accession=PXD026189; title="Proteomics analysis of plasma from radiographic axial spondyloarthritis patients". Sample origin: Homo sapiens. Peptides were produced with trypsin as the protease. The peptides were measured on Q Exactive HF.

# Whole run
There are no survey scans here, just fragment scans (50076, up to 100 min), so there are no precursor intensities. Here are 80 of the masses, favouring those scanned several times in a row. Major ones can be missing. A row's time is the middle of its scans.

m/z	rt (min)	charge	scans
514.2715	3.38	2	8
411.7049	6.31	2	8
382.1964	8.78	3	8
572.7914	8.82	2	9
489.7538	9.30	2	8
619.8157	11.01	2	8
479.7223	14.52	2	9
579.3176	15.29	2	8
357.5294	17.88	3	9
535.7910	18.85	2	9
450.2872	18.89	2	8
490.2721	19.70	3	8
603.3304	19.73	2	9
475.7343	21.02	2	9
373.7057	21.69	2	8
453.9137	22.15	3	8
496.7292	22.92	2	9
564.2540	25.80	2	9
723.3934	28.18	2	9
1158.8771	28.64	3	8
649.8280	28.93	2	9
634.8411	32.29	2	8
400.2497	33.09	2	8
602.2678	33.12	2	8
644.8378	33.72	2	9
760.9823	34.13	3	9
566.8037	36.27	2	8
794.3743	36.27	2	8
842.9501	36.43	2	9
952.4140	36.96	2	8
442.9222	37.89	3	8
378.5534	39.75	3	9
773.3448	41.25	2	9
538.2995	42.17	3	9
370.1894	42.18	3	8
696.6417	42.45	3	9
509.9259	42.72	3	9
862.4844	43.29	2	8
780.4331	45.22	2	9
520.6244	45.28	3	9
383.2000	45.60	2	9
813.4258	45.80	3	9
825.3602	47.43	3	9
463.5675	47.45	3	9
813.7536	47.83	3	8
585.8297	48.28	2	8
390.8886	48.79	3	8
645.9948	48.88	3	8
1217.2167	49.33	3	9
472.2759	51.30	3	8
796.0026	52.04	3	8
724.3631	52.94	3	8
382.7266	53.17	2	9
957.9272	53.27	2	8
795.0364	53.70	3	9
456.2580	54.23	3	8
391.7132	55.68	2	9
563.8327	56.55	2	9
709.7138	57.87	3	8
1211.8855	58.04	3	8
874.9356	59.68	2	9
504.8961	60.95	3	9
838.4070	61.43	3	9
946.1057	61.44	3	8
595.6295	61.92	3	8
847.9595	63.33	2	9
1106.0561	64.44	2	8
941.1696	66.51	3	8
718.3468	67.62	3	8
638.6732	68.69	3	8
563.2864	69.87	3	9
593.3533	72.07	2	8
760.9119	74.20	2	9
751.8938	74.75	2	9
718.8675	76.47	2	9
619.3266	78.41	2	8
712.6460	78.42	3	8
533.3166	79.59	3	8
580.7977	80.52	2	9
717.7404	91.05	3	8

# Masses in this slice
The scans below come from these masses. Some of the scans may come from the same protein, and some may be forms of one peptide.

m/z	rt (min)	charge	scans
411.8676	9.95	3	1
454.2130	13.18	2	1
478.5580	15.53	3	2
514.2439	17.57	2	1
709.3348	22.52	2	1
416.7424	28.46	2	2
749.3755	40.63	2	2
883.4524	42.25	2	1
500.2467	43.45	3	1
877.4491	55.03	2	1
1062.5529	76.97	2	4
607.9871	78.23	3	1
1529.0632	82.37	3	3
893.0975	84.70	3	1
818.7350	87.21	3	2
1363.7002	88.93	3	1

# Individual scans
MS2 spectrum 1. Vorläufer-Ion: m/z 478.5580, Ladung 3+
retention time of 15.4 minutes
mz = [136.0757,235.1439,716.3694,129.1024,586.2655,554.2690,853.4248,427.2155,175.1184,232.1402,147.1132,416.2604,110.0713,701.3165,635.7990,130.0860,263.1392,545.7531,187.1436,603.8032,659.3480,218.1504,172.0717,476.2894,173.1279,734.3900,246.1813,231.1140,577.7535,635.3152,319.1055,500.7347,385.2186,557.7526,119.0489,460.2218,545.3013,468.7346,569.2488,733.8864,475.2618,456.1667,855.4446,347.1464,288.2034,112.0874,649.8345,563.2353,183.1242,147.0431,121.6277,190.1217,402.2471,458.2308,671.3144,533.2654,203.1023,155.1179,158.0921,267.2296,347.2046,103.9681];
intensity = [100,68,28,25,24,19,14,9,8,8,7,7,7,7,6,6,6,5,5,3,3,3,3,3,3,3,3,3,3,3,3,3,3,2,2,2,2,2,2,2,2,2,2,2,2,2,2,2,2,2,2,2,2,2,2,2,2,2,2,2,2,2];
Ion assignments:
175.1184  y1
232.1402  y2
416.2604  y4
545.3013  y5
659.3480  y6
716.3694  y7
853.4248  y8
427.2155  y8^2+
500.7347  y9^2+
557.7526  y10^2+
586.2655  y11^2+
635.7990  y12^2+
263.1392  b2
158.0921  y1-17
468.7346  y9-64^2+
554.2690  y11-64^2+
577.7535  y11-17^2+
603.8032  y12-64^2+
563.2353  b5-18
235.1439  a2
172.0717  int(GN)
319.1055  int(GNM[Oxidation])
456.1667  int(GNM[Oxidation]H)
110.0713  imm(H)
112.0874  imm(R-17)
136.0757  imm(Y)
ID: YVGNM[Oxidation]HGNEALGR
Match confidence: 99%
Close rivals: nothing close
Protein: Carboxypeptidase N catalytic chain (CPN1, P15169)

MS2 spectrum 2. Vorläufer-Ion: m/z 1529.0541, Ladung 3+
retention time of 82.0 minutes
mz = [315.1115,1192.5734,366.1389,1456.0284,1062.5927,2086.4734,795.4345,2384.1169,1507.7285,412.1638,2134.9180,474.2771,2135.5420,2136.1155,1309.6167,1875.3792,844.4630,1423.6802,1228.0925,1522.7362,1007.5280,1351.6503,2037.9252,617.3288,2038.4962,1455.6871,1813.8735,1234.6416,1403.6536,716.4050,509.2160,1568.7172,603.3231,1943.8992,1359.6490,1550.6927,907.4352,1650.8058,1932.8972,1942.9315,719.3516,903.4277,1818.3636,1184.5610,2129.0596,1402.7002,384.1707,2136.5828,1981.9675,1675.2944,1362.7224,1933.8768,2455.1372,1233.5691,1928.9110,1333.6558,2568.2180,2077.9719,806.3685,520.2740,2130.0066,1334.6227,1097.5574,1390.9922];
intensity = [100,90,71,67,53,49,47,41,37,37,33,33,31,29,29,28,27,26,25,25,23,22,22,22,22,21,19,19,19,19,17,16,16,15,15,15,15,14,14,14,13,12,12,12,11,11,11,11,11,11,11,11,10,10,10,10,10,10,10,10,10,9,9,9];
Ion assignments:
474.2771  y4
603.3231  y5
716.4050  y6
844.4630  y7
1007.5280  y8
1234.6416  y10
1362.7224  y11
1522.7362  y12
1650.8058  y13
1813.8735  y14
907.4352  y14^2+
1942.9315  y15
2384.1169  y20
1192.5734  y20^2+
2455.1372  y21
1228.0925  y21^2+
1309.6167  y22^2+
1507.7285  y26^2+
1675.2944  y29^2+
315.1115  b3
412.1638  b4
509.2160  b5
719.3516  b7
1233.5691  b12
1334.6227  b13
1568.7172  b15
1403.6536  b14-18
1550.6927  b15-18
384.1707  a4
520.2740  int(PPPID)
617.3288  int(PPPPID)
ID: C[Carbamidomethyl]GPPPPIDNGDITSFPLSVYAPASSVEYQC[Carbamidomethyl]QNLYQLEGNKR isolated at M+3
Match confidence: 90%
Close rivals: nothing close

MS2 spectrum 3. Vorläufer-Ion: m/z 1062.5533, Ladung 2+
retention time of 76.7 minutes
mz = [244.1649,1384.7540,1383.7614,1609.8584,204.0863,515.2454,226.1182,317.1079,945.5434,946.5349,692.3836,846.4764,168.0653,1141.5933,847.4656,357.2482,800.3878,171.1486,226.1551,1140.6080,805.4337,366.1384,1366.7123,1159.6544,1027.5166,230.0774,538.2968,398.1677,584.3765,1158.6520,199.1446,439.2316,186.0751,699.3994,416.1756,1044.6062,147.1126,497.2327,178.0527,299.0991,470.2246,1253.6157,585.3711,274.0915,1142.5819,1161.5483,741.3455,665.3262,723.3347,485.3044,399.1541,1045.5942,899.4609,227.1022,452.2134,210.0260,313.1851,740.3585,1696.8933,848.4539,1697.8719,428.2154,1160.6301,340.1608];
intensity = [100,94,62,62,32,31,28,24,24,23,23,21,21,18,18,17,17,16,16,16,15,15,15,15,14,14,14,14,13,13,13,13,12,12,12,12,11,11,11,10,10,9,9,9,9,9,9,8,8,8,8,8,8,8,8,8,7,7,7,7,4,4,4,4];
Ion assignments:
147.1126  y1
244.1649  y2
357.2482  y3
485.3044  y4
584.3765  y5
699.3994  y6
846.4764  y7
945.5434  y8
1044.6062  y9
1158.6520  y10
1383.7614  y12
692.3836  y12^2+
1609.8584  y14
805.4337  y14^2+
1696.8933  y15
199.1446  b2
313.1851  b3
428.2154  b4
515.2454  b5
741.3455  b7
226.1551  y2-18
497.2327  b5-18
723.3347  b7-18
1161.5483  b11-18
171.1486  a2
226.1182  int(PQ)
227.1022  int(PQ[Deamidated])
230.0774  int(NN[Deamidated])
299.0991  int(NN[Deamidated]S-18)
317.1079  int(NN[Deamidated]S)
340.1608  int(PQN)
416.1756  int(VNN[Deamidated]S)
439.2316  int(PQNV)
452.2134  int(PQ[Deamidated]PQ)
538.2968  int(PQNVV)
665.3262  int(PQ[Deamidated]PQNV)
1159.6544  y10 iso1
1384.7540  y12 iso1
ID: VVNN[Deamidated]SPQ[Deamidated]PQNVVFDVQIPK
Match confidence: 80%
Close rivals: VVN[Deamidated]NSPQ[Deamidated]PQNVVFDVQIPK (confidence 15%)
Protein: Inter-alpha-trypsin inhibitor heavy chain H2 (ITIH2, P19823)

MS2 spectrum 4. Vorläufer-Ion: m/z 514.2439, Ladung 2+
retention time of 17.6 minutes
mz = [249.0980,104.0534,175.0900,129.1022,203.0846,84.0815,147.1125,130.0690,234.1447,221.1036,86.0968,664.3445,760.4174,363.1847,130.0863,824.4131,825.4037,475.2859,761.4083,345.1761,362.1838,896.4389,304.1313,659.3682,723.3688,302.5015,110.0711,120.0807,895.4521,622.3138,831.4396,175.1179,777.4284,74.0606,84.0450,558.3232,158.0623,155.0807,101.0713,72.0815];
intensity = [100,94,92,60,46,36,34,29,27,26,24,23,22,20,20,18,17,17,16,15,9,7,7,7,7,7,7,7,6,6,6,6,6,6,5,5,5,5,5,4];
Ion assignments:
147.1125  y1
234.1447  y2
475.2859  y4
622.3138  y5
723.3688  y6
362.1838  y6^2+
824.4131  y7
895.4521  y8
203.0846  b2
304.1313  b3
129.1022  y1-18
130.0863  y1-17
345.1761  y3-17
558.3232  y5-64
659.3682  y6-64
760.4174  y7-64
175.0900  a2
74.0606  imm(T)
84.0450  imm(Q-17)
84.0815  imm(K-17)
86.0968  imm(L/I)
101.0713  imm(Q)
104.0534  imm(M)
ID: MATTM[Oxidation]IQSK isolated at M+1
Match confidence: 55%
Close rivals: MATTM[Oxidation]IQ[Deamidated]SK (confidence 10%)
Protein: Inter-alpha-trypsin inhibitor heavy chain H2 (ITIH2, P19823), if the peptide is right

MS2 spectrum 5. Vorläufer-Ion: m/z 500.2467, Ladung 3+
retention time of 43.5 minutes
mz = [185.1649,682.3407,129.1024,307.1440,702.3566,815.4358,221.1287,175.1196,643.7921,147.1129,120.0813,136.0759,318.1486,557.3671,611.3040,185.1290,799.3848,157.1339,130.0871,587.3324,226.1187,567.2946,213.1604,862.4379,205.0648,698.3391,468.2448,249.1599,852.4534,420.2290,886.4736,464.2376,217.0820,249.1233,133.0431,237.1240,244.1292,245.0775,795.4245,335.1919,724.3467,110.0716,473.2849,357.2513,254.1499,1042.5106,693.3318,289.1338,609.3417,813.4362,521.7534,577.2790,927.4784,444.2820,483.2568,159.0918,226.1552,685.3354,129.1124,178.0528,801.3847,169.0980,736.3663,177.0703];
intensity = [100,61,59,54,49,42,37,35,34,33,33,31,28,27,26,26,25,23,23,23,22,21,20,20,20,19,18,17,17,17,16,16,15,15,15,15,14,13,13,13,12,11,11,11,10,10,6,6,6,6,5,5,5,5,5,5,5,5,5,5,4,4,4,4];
Ion assignments:
147.1129  y1
307.1440  y2
420.2290  y3
567.2946  y4
698.3391  y5
799.3848  y6
927.4784  y7
464.2376  y7^2+
1042.5106  y8
521.7534  y8^2+
643.7921  y10^2+
693.3318  y11^2+
213.1604  b2
129.1024  y1-18
130.0871  y1-17
289.1338  y2-18
577.2790  y9-18^2+
682.3407  b6-18
185.1649  a2
120.0813  imm(F)
133.0431  imm(C(cam))
ID: LVDQ[Deamidated]DKTMFIC[Carbamidomethyl]K
Match confidence: 95%
Close rivals: nothing close
Protein: Complement factor I (CFI, P05156)

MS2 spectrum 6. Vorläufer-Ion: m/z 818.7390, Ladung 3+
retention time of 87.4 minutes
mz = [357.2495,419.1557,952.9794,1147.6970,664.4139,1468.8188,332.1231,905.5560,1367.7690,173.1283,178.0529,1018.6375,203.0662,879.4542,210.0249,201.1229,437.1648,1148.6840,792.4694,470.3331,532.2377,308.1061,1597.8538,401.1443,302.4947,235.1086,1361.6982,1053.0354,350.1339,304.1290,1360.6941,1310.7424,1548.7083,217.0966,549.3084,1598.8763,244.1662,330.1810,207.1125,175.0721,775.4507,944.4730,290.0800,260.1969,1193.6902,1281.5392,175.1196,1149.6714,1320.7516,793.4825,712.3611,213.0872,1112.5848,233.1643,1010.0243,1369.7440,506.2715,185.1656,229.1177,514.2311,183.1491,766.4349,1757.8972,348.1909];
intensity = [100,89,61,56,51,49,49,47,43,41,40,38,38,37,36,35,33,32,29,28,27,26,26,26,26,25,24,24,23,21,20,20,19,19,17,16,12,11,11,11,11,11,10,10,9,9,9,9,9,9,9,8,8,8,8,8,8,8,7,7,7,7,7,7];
Ion assignments:
260.1969  y2
357.2495  y3
470.3331  y4
664.4139  y6
792.4694  y7
905.5560  y8
1018.6375  y9
1147.6970  y10
1310.7424  y11
1367.7690  y12
1468.8188  y13
1597.8538  y14
1757.8972  y15
879.4542  y15^2+
952.9794  y16^2+
1053.0354  y18^2+
203.0662  b2
350.1339  b3
437.1648  b4
775.4507  y7-17
944.4730  y16-17^2+
332.1231  b3-18
419.1557  b4-18
532.2377  b5-18
175.0721  a2
173.1283  int(SI-28)
201.1229  int(SI)
207.1125  int(SF-28)
217.0966  int(SF-18)
235.1086  int(SF)
290.0800  int(C[Carbamidomethyl]E)
308.1061  int(FC[Carbamidomethyl])
330.1810  int(FSI-18)
348.1909  int(FSI)
ID: DSFSIFC[Carbamidomethyl]ETGYELLQGHLPLK
Match confidence: 99%
Close rivals: nothing close
Protein: Mannan-binding lectin serine protease 2 (MASP2, O00187)

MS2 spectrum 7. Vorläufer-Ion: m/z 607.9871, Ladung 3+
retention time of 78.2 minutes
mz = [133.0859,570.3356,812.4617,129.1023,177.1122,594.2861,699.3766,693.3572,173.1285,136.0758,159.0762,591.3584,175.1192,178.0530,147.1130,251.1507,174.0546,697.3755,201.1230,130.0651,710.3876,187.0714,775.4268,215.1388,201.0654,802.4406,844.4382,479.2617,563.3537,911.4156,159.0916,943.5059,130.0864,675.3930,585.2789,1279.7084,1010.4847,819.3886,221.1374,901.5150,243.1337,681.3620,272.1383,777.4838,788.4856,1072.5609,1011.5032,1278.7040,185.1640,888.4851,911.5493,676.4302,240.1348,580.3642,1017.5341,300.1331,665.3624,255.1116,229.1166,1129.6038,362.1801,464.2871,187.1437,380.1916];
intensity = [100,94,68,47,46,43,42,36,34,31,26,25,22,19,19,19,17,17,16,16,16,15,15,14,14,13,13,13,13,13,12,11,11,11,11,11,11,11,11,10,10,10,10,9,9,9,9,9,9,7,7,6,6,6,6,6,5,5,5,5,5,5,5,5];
Ion assignments:
175.1192  y1
570.3356  y5
699.3766  y6
812.4617  y7
1129.6038  y9
251.1507  b2
380.1916  b3
479.2617  b4
240.1348  b4^2+
594.2861  b5
693.3572  b6
911.4156  b7
1010.4847  b8
681.3620  y6-18
362.1801  b3-18
665.3624  a6
159.0916  imm(W)
ID: HLEVDVW[Dioxidation]VIEPQGLR
Match confidence: 90%
Close rivals: nothing close
Protein: Inter-alpha-trypsin inhibitor heavy chain H2 (ITIH2, P19823)

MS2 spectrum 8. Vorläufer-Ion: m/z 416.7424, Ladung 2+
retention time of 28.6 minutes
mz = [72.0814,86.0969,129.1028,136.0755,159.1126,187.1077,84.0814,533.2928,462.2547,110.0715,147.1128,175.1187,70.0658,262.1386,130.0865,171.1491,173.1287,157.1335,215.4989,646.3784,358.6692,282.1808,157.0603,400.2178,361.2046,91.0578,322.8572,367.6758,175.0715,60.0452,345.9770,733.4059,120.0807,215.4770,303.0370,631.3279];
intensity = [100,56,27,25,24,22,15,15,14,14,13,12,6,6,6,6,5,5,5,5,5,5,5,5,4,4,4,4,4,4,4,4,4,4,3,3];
Ion assignments:
147.1128  y1
262.1386  y2
361.2046  y3
462.2547  y4
533.2928  y5
646.3784  y6
733.4059  y7
187.1077  b2
129.1028  y1-18
130.0865  y1-17
282.1808  b3-18
159.1126  a2
60.0452  imm(S)
72.0814  imm(V)
84.0814  imm(K-17)
86.0969  imm(L/I)
ID: VSLATVDK
Match confidence: 99%
Close rivals: nothing close
Protein: Selenoprotein P (SELENOP, P49908)

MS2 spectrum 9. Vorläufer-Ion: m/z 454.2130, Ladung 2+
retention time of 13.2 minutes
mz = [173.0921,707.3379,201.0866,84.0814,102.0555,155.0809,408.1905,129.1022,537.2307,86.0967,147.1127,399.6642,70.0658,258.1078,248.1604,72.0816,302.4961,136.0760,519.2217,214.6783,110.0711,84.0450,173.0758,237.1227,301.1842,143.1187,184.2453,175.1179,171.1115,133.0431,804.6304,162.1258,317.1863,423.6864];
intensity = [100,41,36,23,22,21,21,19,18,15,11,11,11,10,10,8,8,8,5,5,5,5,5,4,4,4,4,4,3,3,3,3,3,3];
Ion assignments:
147.1127  y1
248.1604  y2
408.1905  y3
537.2307  y4
707.3379  y6
201.0866  b2
258.1078  b3
129.1022  y1-18
519.2217  y4-18
173.0921  a2
143.1187  int(GL-28)
171.1115  int(GL)
84.0450  imm(E-18)
84.0814  imm(K-17)
86.0967  imm(L/I)
102.0555  imm(E)
133.0431  imm(C(cam))
ID: AEGLEC[Carbamidomethyl]TK
Match confidence: 99%
Close rivals: nothing close
Protein: von Willebrand factor (VWF, P04275)

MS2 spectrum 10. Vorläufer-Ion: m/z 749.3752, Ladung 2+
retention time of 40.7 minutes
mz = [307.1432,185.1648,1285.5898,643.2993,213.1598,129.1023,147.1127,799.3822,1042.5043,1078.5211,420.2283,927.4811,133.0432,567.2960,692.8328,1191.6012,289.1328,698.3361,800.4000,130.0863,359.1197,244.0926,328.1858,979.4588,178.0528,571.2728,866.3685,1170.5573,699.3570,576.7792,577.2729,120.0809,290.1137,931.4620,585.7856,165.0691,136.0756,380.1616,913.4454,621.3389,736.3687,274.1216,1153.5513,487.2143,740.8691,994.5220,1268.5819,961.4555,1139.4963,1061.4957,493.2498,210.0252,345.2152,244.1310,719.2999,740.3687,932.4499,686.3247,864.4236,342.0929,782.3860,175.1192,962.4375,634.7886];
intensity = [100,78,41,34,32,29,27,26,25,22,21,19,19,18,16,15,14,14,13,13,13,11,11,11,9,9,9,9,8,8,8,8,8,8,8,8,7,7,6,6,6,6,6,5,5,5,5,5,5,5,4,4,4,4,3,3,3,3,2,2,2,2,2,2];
Relative to scan 5, this peptide measures about 0.98 Da lighter. The peaks in common include that scan's y1, y2, y3, y4, y5, y6, y7 and y8. Moved by the same mass, divided by the ion's charge: scan 5's y10^2+ to 643.2993, y11^2+ to 692.8328.
Ion assignments:
147.1127  y1
307.1432  y2
420.2283  y3
567.2960  y4
698.3361  y5
799.3822  y6
927.4811  y7
1042.5043  y8
1170.5573  y9
585.7856  y9^2+
1285.5898  y10
643.2993  y10^2+
692.8328  y11^2+
213.1598  b2
328.1858  b3
571.2728  b5
931.4620  b8
1078.5211  b9
1191.6012  b10
129.1023  y1-18
130.0863  y1-17
289.1328  y2-18
290.1137  y2-17
576.7792  y9-18^2+
577.2729  y9-17^2+
634.7886  y10-17^2+
913.4454  b8-18
1061.4957  b9-17
185.1648  a2
740.3687  precursor-18^2+
740.8691  precursor-17^2+
244.0926  int(DQ)
244.1310  int(DK)
274.1216  int(IC[Carbamidomethyl])
359.1197  int(DQD)
380.1616  int(TMF)
487.2143  int(DQDK)
493.2498  int(TMFI)
120.0809  imm(F)
133.0432  imm(C(cam))
ID: LVDQDKTMFIC[Carbamidomethyl]K
Match confidence: 99%
Close rivals: nothing close
Protein: Complement factor I (CFI, P05156)

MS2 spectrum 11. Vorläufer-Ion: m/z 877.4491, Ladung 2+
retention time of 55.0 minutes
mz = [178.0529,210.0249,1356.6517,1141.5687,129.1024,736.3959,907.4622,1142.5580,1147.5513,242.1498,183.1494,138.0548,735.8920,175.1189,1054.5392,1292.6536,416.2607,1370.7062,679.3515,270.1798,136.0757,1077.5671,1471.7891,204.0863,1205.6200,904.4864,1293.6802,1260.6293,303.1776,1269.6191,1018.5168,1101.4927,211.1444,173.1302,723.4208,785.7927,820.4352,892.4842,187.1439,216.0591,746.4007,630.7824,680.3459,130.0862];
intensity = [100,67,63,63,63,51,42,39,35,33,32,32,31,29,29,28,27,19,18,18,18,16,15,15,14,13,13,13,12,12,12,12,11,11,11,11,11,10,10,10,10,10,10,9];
Ion assignments:
175.1189  y1
303.1776  y2
416.2607  y3
820.4352  y7
907.4622  y8
1054.5392  y9
1141.5687  y10
1269.6191  y11
1356.6517  y12
270.1798  b3
1077.5671  y10-64
1205.6200  y11-64
1292.6536  y12-64
129.1024  a2
ID: GVLQSQSFSGM[Oxidation]TVLQR
Match confidence: 99%
Close rivals: nothing close
Protein: Platelet glycoprotein V (GP5, P40197)

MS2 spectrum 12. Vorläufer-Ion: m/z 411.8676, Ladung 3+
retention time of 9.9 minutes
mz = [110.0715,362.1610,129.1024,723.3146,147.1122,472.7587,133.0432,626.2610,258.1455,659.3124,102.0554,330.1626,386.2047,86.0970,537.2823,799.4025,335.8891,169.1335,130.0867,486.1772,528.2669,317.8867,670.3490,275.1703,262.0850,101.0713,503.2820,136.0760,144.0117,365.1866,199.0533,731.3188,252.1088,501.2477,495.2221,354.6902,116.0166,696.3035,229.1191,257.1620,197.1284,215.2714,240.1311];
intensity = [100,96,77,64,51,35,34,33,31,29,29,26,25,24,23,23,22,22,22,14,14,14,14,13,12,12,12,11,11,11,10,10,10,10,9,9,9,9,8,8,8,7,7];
Ion assignments:
147.1122  y1
275.1703  y2
503.2820  y4
472.7587  y8^2+
537.2823  y9^2+
252.1088  b4^2+
731.3188  b6
129.1024  y1-18
130.0867  y1-17
257.1620  y2-18
258.1455  y2-17
386.2047  y3-18
486.1772  b4-17
133.0432  a1
262.0850  a2
101.0713  imm(Q)
102.0554  imm(E)
ID: C[Carbamidomethyl]EGRVEVEQK
Match confidence: 99%
Close rivals: nothing close
Protein: CD5 antigen-like (CD5L, O43866)

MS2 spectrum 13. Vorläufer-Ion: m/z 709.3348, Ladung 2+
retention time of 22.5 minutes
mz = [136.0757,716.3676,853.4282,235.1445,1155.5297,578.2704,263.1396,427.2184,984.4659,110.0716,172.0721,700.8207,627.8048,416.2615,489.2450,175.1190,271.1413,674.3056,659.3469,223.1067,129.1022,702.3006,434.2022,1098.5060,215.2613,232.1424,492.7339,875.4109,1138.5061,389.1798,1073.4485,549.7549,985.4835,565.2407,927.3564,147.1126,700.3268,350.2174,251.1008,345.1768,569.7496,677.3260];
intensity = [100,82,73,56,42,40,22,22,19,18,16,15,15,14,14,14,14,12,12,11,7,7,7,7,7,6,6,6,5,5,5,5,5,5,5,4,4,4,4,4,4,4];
Relative to scan 1, the neutral mass is about 16.00 Da lighter. Recurring here: that scan's b2, y1, y2, y4, y6, y7, y8 and y8^2+. Moved by the same mass, divided by the ion's charge: that scan's y9^2+ to 492.7339, y10^2+ to 549.7549, y11^2+ to 578.2704, y12^2+ to 627.8048.
Ion assignments:
175.1190  y1
232.1424  y2
416.2615  y4
659.3469  y6
716.3676  y7
853.4282  y8
427.2184  y8^2+
984.4659  y9
492.7339  y9^2+
1098.5060  y10
549.7549  y10^2+
1155.5297  y11
578.2704  y11^2+
627.8048  y12^2+
263.1396  b2
434.2022  b4
565.2407  b5
702.3006  b6
1073.4485  b10
1138.5061  y11-17
569.7496  y11-17^2+
235.1445  a2
674.3056  a6
700.3268  precursor-18^2+
700.8207  precursor-17^2+
172.0721  int(GN)
271.1413  int(VGN)
110.0716  imm(H)
136.0757  imm(Y)
ID: YVGNMHGNEALGR
Match confidence: 99%
Close rivals: nothing close
Protein: Carboxypeptidase N catalytic chain (CPN1, P15169)

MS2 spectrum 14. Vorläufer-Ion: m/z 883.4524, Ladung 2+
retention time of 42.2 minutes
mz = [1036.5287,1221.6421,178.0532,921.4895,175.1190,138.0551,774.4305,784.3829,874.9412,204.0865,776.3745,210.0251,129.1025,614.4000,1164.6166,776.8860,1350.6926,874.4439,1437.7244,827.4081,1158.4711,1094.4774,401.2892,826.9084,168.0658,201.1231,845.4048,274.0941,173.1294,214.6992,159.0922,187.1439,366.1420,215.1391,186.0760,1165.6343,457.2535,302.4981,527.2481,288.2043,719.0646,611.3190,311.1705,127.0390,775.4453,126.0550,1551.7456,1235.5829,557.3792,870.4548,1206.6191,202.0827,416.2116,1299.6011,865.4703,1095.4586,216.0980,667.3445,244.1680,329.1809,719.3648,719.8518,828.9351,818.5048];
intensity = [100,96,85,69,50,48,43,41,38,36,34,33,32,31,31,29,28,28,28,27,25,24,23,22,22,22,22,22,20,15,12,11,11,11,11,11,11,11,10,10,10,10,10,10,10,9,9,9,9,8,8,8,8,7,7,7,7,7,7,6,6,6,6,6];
Ion assignments:
175.1190  y1
288.2043  y2
401.2892  y3
557.3792  y5
614.4000  y6
774.4305  y7
921.4895  y8
1036.5287  y9
1164.6166  y10
1221.6421  y11
611.3190  y11^2+
1350.6926  y12
1437.7244  y13
719.3648  y13^2+
1551.7456  y14
776.3745  y14^2+
826.9084  y15^2+
215.1391  b2
329.1809  b3
416.2116  b4
845.4048  b8
667.3445  y12-17^2+
311.1705  b3-18
527.2481  b5-18
187.1439  a2
874.4439  precursor-18^2+
874.9412  precursor-17^2+
202.0827  int(NS)
216.0980  int(TN)
827.4081  y15^2+ iso1
ID: LTNSEGKDFC[Carbamidomethyl]GGVIIR
Match confidence: 99%
Close rivals: nothing close
Protein: Vitamin K-dependent protein Z (PROZ, P22891)

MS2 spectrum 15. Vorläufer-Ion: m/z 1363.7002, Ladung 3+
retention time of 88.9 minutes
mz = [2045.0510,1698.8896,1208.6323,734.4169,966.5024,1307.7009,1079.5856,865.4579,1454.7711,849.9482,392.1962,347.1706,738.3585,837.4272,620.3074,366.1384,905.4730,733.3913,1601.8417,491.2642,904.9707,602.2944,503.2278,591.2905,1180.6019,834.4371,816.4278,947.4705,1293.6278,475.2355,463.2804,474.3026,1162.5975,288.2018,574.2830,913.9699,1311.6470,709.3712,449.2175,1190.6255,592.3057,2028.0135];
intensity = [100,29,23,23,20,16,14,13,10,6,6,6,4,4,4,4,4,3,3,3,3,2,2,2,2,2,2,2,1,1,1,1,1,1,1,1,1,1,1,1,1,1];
Ion assignments: -
ID: unidentified

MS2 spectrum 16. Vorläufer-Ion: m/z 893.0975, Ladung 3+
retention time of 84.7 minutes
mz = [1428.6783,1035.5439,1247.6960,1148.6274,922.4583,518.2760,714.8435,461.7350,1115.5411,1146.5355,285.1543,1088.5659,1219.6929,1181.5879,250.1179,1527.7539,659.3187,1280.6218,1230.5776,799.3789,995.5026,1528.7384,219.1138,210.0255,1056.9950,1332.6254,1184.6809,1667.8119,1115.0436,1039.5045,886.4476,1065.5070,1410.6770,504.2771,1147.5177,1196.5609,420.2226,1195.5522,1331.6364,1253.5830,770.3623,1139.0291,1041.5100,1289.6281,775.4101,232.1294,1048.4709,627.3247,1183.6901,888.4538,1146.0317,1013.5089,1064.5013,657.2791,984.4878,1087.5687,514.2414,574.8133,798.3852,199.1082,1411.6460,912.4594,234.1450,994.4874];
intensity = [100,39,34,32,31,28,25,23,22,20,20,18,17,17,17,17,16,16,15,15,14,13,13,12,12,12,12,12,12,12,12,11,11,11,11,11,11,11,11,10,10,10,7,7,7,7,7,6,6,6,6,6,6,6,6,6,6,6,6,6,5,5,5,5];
Ion assignments:
232.1294  y2
1181.5879  y10
1667.8119  y14
1041.5100  y17^2+
1115.0436  y18^2+
1196.5609  y19^2+
1253.5830  y20^2+
285.1543  b3
1280.6218  y21-17^2+
1115.5411  y18^2+ iso1
ID: VANYFDWISYHVGRPFISQ[Deamidated]YNV isolated at M+1
Match confidence: 55%
Close rivals: VAN[Deamidated]YFDWISYHVGRPFISQ[Deamidated]YNV (confidence 20%)
Protein: Complement factor I (CFI, P05156), if the peptide is right

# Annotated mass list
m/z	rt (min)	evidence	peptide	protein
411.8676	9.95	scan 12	C[Carbamidomethyl]EGRVEVEQK	CD5L
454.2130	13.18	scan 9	AEGLEC[Carbamidomethyl]TK	VWF
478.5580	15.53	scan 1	YVGNM[Oxidation]HGNEALGR	CPN1
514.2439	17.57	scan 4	MATTM[Oxidation]IQSK isolated at M+1 (uncertain)	ITIH2, if the peptide is right
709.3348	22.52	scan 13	YVGNMHGNEALGR	CPN1
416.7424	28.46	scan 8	VSLATVDK	SELENOP
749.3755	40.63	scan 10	LVDQDKTMFIC[Carbamidomethyl]K	CFI
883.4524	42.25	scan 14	LTNSEGKDFC[Carbamidomethyl]GGVIIR	PROZ
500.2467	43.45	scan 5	LVDQ[Deamidated]DKTMFIC[Carbamidomethyl]K	CFI
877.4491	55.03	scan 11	GVLQSQSFSGM[Oxidation]TVLQR	GP5
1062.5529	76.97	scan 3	VVNN[Deamidated]SPQ[Deamidated]PQNVVFDVQIPK (site uncertain)	ITIH2
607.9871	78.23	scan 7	HLEVDVW[Dioxidation]VIEPQGLR	ITIH2
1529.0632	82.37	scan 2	C[Carbamidomethyl]GPPPPIDNGDITSFPLSVYAPASSVEYQC[Carbamidomethyl]QNLYQLEGNKR isolated at M+3	-
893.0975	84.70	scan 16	VANYFDWISYHVGRPFISQ[Deamidated]YNV isolated at M+1 (uncertain)	CFI, if the peptide is right
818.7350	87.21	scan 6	DSFSIFC[Carbamidomethyl]ETGYELLQGHLPLK	MASP2
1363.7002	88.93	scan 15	unknown	-

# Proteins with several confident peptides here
- Scans 3 and 7: 2 peptides of Inter-alpha-trypsin inhibitor heavy chain H2 (ITIH2, P19823). These scans cover residues 94-112 and 208-222 of its 946 residues. Scan 4 may belong here too.